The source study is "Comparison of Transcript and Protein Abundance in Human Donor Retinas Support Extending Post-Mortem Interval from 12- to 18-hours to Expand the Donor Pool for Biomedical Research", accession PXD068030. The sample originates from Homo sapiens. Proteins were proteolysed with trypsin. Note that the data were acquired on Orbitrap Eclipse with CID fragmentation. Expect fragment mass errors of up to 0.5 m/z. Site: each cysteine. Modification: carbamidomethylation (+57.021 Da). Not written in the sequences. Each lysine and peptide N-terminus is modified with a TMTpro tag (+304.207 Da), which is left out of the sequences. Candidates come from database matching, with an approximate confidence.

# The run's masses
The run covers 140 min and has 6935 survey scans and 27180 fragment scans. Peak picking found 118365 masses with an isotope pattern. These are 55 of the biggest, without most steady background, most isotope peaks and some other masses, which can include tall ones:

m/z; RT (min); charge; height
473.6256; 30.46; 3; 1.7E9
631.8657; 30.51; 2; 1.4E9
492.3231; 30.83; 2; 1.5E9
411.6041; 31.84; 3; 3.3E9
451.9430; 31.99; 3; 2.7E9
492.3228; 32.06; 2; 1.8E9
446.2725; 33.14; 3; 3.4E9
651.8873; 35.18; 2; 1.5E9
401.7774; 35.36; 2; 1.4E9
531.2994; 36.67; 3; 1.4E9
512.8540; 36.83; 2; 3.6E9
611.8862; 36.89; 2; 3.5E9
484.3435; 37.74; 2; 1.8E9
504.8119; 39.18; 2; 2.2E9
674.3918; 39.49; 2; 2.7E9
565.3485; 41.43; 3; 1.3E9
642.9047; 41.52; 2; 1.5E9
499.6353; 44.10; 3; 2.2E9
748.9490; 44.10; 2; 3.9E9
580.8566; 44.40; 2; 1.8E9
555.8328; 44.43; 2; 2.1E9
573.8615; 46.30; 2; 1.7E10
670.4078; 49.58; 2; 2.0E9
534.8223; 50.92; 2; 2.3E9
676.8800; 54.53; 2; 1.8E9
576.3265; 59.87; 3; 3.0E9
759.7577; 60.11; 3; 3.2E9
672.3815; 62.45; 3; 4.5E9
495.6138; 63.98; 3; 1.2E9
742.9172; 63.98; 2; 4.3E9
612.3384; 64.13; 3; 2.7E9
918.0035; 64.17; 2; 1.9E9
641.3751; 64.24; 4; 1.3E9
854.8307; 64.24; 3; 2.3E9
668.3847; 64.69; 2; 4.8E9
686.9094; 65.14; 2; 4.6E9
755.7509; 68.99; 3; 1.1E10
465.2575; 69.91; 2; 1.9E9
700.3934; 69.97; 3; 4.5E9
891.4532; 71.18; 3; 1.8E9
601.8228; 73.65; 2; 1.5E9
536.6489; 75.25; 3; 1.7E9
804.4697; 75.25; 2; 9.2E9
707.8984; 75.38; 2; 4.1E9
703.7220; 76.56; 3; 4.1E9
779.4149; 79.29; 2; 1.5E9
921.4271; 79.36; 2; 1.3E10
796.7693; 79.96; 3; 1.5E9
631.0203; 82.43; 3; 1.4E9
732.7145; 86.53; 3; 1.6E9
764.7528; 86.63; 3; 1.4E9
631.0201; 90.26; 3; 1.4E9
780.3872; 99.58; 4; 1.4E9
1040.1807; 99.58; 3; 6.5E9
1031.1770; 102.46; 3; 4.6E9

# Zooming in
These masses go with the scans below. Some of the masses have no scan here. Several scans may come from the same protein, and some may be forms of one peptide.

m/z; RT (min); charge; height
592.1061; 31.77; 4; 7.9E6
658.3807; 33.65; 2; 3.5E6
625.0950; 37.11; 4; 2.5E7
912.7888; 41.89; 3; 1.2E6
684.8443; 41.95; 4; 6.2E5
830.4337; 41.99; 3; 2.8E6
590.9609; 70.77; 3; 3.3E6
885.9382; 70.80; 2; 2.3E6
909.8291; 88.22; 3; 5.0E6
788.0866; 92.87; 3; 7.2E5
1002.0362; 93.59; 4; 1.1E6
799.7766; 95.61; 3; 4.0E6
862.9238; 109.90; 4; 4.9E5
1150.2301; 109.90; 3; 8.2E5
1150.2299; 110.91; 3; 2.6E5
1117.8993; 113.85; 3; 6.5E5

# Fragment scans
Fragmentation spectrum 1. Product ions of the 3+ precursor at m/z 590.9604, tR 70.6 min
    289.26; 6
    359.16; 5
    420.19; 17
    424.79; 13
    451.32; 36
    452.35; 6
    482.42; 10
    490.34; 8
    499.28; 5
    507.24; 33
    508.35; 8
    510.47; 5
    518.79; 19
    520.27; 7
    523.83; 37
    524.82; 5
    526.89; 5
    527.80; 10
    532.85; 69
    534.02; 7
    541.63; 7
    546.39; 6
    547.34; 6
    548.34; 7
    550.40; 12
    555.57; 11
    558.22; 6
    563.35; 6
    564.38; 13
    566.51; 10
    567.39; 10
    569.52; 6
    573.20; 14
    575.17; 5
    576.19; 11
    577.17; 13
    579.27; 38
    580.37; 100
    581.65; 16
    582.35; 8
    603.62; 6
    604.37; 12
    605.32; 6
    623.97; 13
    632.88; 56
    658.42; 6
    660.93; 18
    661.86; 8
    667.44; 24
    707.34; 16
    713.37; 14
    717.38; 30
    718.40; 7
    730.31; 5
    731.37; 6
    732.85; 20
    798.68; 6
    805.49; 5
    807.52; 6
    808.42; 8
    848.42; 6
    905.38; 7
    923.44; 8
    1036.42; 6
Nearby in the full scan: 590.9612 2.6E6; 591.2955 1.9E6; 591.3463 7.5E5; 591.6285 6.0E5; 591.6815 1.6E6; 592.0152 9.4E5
Ion assignments:
- y2, 289.26
- y3, 420.19
- y6, 707.34
- y7, 808.42
- y8, 923.44
- y9^2+, 527.80
- b3, 604.37
- b4, 717.38
- b5, 848.42
- b5^2+, 424.79
- b6^2+, 482.42
- b7^2+, 532.85
- y5-17, 577.17
- y8-18, 905.38
- y9-18, 1036.42
- y9-18^2+, 518.79
- b7-18^2+, 523.83
- b8-18^2+, 580.37
- b10-18^2+, 667.44
- b11-18^2+, 732.85
- y4 or b2, 507.24
- b9-18^2+ or y11-18^2+, 623.97
- y11^2+ or b9^2+, 632.88
- b4 M+1, 718.40
Possible peptides:
1. SDPLMDTLSSMNR (almost certain)

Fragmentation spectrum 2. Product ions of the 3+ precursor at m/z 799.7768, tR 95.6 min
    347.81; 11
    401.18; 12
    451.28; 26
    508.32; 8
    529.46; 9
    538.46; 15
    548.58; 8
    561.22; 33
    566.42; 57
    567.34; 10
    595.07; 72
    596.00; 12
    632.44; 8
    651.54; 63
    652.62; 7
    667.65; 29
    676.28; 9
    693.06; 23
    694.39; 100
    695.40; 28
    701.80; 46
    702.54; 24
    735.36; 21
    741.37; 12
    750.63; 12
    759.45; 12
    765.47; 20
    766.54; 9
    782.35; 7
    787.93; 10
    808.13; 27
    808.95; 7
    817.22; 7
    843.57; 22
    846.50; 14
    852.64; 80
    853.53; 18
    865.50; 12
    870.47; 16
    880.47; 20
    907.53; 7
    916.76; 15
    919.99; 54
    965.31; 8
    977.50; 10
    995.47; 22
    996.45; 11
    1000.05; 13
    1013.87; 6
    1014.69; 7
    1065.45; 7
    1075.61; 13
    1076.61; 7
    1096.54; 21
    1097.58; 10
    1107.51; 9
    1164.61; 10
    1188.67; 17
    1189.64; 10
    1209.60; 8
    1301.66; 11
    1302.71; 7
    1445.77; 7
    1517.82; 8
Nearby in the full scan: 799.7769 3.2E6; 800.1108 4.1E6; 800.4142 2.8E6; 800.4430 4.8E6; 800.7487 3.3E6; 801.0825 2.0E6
Ion assignments:
- y1, 451.28
- y2, 566.42
- y3, 694.39
- y3^2+, 347.81
- y4, 880.47
- y5, 995.47
- y6, 1096.54
- y7, 1209.60
- b5, 846.50
- b7, 1075.61
- b7^2+, 538.46
- b8, 1188.67
- b8^2+, 595.07
- b9, 1301.66
- b9^2+, 651.54
- b10^2+, 701.80
- b11, 1517.82
- b11^2+, 759.45
- b12^2+, 852.64
- b13^2+, 916.76
- y5-18, 977.50
- b7-18^2+, 529.46
- b10-18^2+, 693.06
- b11-18^2+, 750.63
- b12-18^2+, 843.57
- b13-18^2+, 907.53
- y2 M+1, 567.34
- y3 M+1, 695.40
- y5 M+1, 996.45
- b7 M+1, 1076.61
- y6 M+1, 1097.58
- b8 M+1, 1189.64
- b9 M+1, 1302.71
Possible peptides:
1. VLEAETQILTDWQDK (almost certain)

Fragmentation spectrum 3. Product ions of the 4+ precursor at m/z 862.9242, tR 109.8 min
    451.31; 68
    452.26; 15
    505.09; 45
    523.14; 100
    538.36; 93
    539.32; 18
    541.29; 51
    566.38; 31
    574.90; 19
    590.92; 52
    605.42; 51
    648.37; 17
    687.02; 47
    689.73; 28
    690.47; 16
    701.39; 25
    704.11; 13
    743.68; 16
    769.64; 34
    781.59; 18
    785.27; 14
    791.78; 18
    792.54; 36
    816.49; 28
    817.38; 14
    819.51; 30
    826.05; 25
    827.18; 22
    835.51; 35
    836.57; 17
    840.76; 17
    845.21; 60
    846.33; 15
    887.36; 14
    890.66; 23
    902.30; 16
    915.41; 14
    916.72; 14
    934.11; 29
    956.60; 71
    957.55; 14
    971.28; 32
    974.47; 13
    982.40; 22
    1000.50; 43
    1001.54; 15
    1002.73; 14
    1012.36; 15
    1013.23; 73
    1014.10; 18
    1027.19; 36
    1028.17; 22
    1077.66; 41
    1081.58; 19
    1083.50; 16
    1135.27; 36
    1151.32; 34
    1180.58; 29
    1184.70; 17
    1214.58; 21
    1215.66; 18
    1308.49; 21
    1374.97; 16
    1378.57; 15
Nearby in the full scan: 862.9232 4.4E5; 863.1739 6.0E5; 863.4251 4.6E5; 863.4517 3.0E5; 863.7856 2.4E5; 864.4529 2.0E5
Ion assignments:
- y1, 451.31
- y2, 538.36
- y3, 701.39
- y4, 816.49
- y5, 887.36
- y7^2+, 574.90
- y8^2+, 648.37
- y10^2+, 769.64
- y11^2+, 826.05
- y12^2+, 890.66
- y13^2+, 934.11
- y14^2+, 1027.19
- y16^2+, 1135.27
- y17^2+, 1184.70
- b5, 819.51
- b6, 982.40
- b7, 1081.58
- b8, 1180.58
- b12^2+, 835.51
- b14^2+, 956.60
- b15^2+, 1013.23
- b16^2+, 1077.66
- b17^2+, 1151.32
- b21^2+, 1374.97
- y1 M+1, 452.26
- y2 M+1, 539.32
- y4 M+1, 817.38
Possible peptides:
1. QVDGDYVVSEWSEIIEFCTADYSK (almost certain)

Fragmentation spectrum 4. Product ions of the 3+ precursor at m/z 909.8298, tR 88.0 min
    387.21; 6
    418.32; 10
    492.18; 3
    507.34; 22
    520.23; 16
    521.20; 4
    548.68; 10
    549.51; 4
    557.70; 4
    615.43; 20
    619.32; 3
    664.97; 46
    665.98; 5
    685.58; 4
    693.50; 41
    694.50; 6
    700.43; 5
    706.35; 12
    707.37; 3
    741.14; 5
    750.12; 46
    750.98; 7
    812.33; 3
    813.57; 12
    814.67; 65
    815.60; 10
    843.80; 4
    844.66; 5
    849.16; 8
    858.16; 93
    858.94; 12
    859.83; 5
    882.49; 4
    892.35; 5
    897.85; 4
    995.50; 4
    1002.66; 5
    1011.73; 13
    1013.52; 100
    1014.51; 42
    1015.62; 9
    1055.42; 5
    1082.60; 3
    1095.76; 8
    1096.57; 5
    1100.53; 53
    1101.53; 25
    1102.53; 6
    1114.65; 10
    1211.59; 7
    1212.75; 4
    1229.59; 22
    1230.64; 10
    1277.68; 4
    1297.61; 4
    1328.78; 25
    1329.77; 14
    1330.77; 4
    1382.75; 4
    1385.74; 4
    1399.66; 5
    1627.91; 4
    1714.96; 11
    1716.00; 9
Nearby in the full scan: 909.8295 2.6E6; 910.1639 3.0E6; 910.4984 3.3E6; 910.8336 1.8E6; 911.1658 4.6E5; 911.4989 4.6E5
Ion assignments:
- y4, 520.23
- y5, 619.32
- y6, 706.35
- y9, 1013.52
- y9^2+, 507.34
- y10, 1100.53
- y11, 1229.59
- y11^2+, 615.43
- y13, 1399.66
- y13^2+, 700.43
- b1, 418.32
- b4, 685.58
- b5, 813.57
- b8, 1114.65
- b10, 1328.78
- b10^2+, 664.97
- b11, 1385.74
- b11^2+, 693.50
- b13, 1627.91
- b13^2+, 814.67
- b14, 1714.96
- b14^2+, 858.16
- b17^2+, 1011.73
- y9-18, 995.50
- y10-18, 1082.60
- y13-17, 1382.75
- b6-18, 882.49
- b14-18^2+, 849.16
- b17-18^2+, 1002.66
- b19-18^2+, 1095.76
- b12^2+ or y14^2+, 750.12
- y4 M+1, 521.20
- y6 M+1, 707.37
- y9 M+1, 1014.51
- y10 M+1, 1101.53
- y11 M+1, 1230.64
- b10 M+1, 1329.77
- b14 M+1, 1716.00
Possible peptides:
1. IGPLQSTLDVGLESPPLSVSEER (almost certain)

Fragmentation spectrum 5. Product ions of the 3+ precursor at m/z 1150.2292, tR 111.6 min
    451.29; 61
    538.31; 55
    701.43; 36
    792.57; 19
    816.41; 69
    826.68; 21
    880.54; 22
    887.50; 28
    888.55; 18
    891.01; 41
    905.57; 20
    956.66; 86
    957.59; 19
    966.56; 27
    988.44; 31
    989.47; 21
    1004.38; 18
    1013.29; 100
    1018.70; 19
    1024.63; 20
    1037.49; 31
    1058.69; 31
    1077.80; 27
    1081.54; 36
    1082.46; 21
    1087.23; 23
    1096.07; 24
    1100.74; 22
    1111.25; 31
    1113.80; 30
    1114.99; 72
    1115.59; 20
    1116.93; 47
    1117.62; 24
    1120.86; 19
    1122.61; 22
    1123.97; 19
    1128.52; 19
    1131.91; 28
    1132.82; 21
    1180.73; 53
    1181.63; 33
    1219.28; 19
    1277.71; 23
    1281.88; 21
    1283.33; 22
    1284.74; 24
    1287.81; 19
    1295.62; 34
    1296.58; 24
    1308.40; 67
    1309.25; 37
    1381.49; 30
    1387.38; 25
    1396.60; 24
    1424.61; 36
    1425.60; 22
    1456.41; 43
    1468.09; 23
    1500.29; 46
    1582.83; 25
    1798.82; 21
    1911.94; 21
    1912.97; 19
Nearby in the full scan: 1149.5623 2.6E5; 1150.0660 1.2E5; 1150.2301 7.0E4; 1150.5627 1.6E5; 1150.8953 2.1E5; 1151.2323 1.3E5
The same neutral mass as scan 3, in a different charge state, but 2 min later. Recurring here: that scan's b14^2+, b15^2+, b16^2+, y1, y2, y3, y4 and y5.
Ion assignments:
- y1, 451.29
- y2, 538.31
- y3, 701.43
- y4, 816.41
- y5, 887.50
- y6, 988.44
- y8, 1295.62
- y9, 1424.61
- b7, 1081.54
- b8, 1180.73
- b10, 1396.60
- b11, 1582.83
- b13, 1798.82
- b14, 1911.94
- b14^2+, 956.66
- b15^2+, 1013.29
- b16^2+, 1077.80
- b19^2+, 1281.88
- b22^2+, 1456.41
- y5 M+1, 888.55
- y6 M+1, 989.47
- b7 M+1, 1082.46
- b8 M+1, 1181.63
- y8 M+1, 1296.58
- y9 M+1, 1425.60
- b14 M+1, 1912.97
Possible peptides:
1. QVDGDYVVSEWSEIIEFCTADYSK (almost certain)

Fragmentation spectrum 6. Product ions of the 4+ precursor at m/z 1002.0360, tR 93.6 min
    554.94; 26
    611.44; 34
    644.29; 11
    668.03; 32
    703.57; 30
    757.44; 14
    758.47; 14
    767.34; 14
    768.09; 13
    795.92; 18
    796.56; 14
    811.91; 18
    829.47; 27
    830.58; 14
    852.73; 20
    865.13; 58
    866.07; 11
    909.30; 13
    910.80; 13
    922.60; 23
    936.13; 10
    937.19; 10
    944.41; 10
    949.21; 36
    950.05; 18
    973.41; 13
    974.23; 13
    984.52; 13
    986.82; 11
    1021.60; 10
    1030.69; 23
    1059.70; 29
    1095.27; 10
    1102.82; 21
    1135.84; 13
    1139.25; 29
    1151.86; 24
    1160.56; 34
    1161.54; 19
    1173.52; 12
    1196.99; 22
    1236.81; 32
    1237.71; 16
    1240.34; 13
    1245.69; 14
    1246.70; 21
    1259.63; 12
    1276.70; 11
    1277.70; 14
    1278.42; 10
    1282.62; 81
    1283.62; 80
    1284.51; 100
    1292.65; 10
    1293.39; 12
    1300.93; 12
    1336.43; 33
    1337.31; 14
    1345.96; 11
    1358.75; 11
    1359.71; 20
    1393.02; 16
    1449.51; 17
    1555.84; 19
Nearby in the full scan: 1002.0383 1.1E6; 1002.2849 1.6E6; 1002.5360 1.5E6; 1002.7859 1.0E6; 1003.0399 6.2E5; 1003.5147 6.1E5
Ion assignments:
- y7, 829.47
- y8, 944.41
- y10, 1160.56
- y15^2+, 865.13
- y16^2+, 922.60
- y17^2+, 986.82
- y18^2+, 1030.69
- y19^2+, 1095.27
- y20^2+, 1151.86
- y22^2+, 1236.81
- y23^2+, 1300.93
- y24^2+, 1336.43
- y25^2+, 1393.02
- y26^2+, 1449.51
- b4^2+, 554.94
- b5^2+, 611.44
- b6^2+, 668.03
- b7^2+, 703.57
- b9^2+, 795.92
- b10^2+, 852.73
- b11^2+, 909.30
- b15^2+, 1139.25
- b20^3+, 949.21
- b24^3+, 1102.82
- b25^3+, 1135.84
- b26^3+, 1173.52
- y18-18^2+ or b22^3+, 1021.60
- y7 M+1, 830.58
- y10 M+1, 1161.54
Possible peptides:
1. IKEELIAQGLLESEDRPAEDSEDEVLAELR (almost certain)

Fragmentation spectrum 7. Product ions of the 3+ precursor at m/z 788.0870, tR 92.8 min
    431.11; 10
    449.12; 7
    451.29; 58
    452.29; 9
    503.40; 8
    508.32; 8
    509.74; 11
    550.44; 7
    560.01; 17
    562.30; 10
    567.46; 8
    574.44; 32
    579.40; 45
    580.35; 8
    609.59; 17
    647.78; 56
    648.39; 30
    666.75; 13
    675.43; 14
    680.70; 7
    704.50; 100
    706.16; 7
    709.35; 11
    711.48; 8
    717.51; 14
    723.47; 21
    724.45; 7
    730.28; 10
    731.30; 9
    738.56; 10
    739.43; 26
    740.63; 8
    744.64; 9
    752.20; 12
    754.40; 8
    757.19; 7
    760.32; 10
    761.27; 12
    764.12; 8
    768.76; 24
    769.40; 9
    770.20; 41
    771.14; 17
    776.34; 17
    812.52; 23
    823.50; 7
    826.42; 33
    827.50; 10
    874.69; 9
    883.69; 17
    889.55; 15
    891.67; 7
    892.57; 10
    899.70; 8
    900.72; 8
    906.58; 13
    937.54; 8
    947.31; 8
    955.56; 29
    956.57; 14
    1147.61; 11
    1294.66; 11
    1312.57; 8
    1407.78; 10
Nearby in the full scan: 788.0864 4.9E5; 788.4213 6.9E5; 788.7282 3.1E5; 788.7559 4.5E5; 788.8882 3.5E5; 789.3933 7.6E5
Ion assignments:
- y1, 451.29
- y2, 579.40
- y3, 739.43
- y4, 826.42
- y5, 955.56
- b4, 675.43
- b5, 776.34
- b6, 889.55
- b7^2+, 509.74
- b8, 1147.61
- b8^2+, 574.44
- b9, 1294.66
- b9^2+, 647.78
- b10, 1407.78
- b10^2+, 704.50
- b11^2+, 769.40
- b12^2+, 812.52
- b13^2+, 892.57
- y5-18, 937.54
- b13-18^2+, 883.69
- y1 M+1, 452.29
- y2 M+1, 580.35
- y3 M+1, 740.63
- y4 M+1, 827.50
Possible peptides:
1. DGVVTIEEFIESCQK (almost certain)

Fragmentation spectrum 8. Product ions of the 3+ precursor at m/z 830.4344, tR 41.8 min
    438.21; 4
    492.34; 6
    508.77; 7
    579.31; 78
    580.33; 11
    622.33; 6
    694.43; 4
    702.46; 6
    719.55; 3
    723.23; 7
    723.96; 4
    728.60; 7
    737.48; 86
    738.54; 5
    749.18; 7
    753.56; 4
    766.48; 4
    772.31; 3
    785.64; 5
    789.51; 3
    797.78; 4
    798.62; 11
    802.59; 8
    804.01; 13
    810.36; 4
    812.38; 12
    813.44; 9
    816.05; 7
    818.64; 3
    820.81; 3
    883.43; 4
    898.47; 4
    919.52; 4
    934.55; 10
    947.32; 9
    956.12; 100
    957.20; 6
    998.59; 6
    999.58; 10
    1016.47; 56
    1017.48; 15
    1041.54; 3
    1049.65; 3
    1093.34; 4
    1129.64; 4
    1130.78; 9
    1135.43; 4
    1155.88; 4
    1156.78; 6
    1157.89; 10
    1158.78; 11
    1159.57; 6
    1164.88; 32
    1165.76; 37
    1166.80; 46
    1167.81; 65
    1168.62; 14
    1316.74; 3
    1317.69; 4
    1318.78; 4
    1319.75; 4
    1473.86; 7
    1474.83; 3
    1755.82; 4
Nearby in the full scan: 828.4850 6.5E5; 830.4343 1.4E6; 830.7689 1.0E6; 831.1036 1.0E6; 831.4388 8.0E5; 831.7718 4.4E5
Ion assignments:
- y4, 492.34
- y5, 579.31
- y6, 694.43
- y8, 919.52
- y9, 1016.47
- y9^2+, 508.77
- y11^2+, 753.56
- y12^2+, 804.01
- y14^2+, 934.55
- y16^2+, 1049.65
- b3, 622.33
- b5, 883.43
- b7, 1041.54
- b8, 1473.86
- b8^2+, 737.48
- b11^2+, 898.47
- b12^2+, 956.12
- b15^2+, 1129.64
- b16^2+, 1157.89
- b8-18^2+, 728.60
- b12-18^2+, 947.32
- y5 M+1, 580.33
- y9 M+1, 1017.48
- b8 M+1, 1474.83
Possible peptides:
1. STEFNTGKPPQDSPYGR (almost certain)

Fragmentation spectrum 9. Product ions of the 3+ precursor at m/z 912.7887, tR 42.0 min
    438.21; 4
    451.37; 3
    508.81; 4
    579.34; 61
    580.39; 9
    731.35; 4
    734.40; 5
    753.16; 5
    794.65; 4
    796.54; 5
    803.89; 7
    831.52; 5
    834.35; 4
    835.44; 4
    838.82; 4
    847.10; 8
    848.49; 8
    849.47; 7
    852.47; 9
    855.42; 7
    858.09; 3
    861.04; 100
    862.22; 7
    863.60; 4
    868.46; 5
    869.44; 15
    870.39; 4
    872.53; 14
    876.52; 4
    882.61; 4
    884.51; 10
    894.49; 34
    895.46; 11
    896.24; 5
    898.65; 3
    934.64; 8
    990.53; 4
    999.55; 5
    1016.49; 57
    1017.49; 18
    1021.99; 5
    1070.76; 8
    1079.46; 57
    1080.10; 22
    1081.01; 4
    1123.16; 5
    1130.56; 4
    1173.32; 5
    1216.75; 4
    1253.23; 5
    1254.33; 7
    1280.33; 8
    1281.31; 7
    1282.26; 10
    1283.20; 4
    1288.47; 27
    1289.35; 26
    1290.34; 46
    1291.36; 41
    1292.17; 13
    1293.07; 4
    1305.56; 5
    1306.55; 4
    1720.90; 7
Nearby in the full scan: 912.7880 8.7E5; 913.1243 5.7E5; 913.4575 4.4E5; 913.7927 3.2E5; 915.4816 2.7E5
Relative to scan 8, this peptide measures about 247.06 Da heavier. Recurring here: that scan's y5, y12^2+ and y14^2+. Shifted by that mass, divided by the ion's charge: that scan's b3 to 869.44 (b5 here), b5 to 1130.56 (b7 here), b7 to 1288.47 (b9 here), b11^2+ to 1021.99 (b13^2+ here), b12^2+ to 1079.46 (b14^2+ here).
Ion assignments:
- y5, 579.34
- y12^2+, 803.89
- y14^2+, 934.64
- y18^2+, 1173.32
- b5, 869.44
- b7, 1130.56
- b9, 1288.47
- b13^2+, 1021.99
- b14^2+, 1079.46
- b15^2+, 1123.16
- b17^2+, 1253.23
- b14-18^2+, 1070.76
- y13^2+ or b10^2+, 861.04
- y9 or b6, 1016.49
- y5 M+1, 580.39
- b5 M+1, 870.39
- b9 M+1, 1289.35
Possible peptides:
1. SCSTEFNTGKPPQDSPYGR (almost certain)

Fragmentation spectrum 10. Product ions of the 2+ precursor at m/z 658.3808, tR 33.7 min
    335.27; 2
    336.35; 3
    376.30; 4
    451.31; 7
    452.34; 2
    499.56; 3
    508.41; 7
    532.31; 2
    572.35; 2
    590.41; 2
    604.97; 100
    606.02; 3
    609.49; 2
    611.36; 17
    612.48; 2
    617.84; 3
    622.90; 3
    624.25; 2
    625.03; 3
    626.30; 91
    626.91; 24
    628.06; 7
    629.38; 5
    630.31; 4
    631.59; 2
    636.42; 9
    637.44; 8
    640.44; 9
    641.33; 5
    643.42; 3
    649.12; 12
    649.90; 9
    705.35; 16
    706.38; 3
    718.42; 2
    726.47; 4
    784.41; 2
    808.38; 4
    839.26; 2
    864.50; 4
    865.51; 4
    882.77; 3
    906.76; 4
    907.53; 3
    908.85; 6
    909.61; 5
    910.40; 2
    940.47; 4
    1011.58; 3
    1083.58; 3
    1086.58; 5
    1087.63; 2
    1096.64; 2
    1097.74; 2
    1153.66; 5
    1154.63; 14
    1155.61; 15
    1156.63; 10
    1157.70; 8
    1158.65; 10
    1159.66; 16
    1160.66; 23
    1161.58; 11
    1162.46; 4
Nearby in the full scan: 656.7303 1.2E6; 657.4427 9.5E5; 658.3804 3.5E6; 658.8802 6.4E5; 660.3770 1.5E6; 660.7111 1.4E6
Ion assignments:
- y1, 451.31
- y2, 508.41
- y4, 726.47
- b3, 590.41
- b5, 808.38
- b3-18, 572.35
- b4-18, 643.42
- y1 M+1, 452.34
Possible peptides:
1. DGLAM(ox)GK (highly likely)

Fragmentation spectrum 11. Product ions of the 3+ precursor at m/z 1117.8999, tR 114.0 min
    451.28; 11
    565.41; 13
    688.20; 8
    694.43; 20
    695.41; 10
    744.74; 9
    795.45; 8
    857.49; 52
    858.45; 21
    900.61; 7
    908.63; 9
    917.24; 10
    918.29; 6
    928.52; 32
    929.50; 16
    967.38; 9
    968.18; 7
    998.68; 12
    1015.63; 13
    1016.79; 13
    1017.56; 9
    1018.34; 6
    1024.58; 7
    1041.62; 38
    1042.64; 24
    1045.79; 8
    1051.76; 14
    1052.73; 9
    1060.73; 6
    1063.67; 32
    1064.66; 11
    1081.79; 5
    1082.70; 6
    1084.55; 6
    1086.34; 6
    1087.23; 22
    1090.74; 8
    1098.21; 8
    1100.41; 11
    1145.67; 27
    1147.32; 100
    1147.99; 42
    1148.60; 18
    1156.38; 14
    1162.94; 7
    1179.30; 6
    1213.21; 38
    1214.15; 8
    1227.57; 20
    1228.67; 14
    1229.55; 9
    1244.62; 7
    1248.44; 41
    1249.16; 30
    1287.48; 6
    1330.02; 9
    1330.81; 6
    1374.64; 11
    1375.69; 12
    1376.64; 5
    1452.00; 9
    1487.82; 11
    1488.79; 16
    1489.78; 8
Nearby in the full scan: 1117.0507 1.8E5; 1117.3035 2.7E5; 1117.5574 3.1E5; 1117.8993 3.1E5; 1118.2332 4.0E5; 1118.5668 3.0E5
Ion assignments:
- y1, 451.28
- y2, 565.41
- y3, 694.43
- y4, 857.49
- y5, 928.52
- y6, 1041.62
- b5, 900.61
- b6, 1015.63
- b8, 1227.57
- b9, 1374.64
- b10, 1487.82
- b13^2+, 917.24
- b14^2+, 998.68
- b17^2+, 1156.38
- b19^2+, 1248.44
- b20^2+, 1330.02
- y6-17, 1024.58
- b17-18^2+, 1147.32
- y3 M+1, 695.41
- y4 M+1, 858.45
- y5 M+1, 929.50
- y6 M+1, 1042.64
- b8 M+1, 1228.67
- b9 M+1, 1375.69
Possible peptides:
1. M(ox)YGDLDVLFLTDEYDTVLAYENK (almost certain)

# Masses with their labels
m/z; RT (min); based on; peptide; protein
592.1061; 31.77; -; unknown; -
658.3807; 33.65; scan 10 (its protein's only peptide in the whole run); DGLAM(ox)GK; COL8A1 (rests on one peptide)
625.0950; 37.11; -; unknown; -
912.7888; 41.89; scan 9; SCSTEFNTGKPPQDSPYGR; PHYHIPL
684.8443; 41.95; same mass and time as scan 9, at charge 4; SCSTEFNTGKPPQDSPYGR; PHYHIPL
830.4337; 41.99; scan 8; STEFNTGKPPQDSPYGR; PHYHIPL
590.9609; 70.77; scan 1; SDPLMDTLSSMNR; UBR7
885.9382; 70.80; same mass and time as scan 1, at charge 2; SDPLMDTLSSMNR; UBR7
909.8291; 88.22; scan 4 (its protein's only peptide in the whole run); IGPLQSTLDVGLESPPLSVSEER; UBE3C (rests on one peptide)
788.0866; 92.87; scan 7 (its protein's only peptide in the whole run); DGVVTIEEFIESCQK; KCNIP2 (rests on one peptide)
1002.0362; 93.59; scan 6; IKEELIAQGLLESEDRPAEDSEDEVLAELR; TADA3
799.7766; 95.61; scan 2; VLEAETQILTDWQDK; TADA3
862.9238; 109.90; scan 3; QVDGDYVVSEWSEIIEFCTADYSK; PHYHIPL
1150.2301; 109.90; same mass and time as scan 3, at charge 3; QVDGDYVVSEWSEIIEFCTADYSK; PHYHIPL
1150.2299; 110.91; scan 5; QVDGDYVVSEWSEIIEFCTADYSK; PHYHIPL
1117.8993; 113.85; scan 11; M(ox)YGDLDVLFLTDEYDTVLAYENK; UBR7

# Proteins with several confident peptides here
- Scans 1 and 11: 2 peptides of Putative E3 ubiquitin-protein ligase UBR7 (UBR7, Q8N806). These scans cover residues 322-344 and 354-366 of its 425 residues.
- Scans 2 and 6: 2 peptides of Transcriptional adapter 3 (TADA3, O75528). These scans cover residues 63-77 and 318-347 of its 432 residues.
- Scans 3, 5, 8 and 9: 3 peptides of Phytanoyl-CoA hydroxylase-interacting protein-like (PHYHIPL, Q96FC7). These scans cover residues 140-163 and 231-249 of its 376 residues.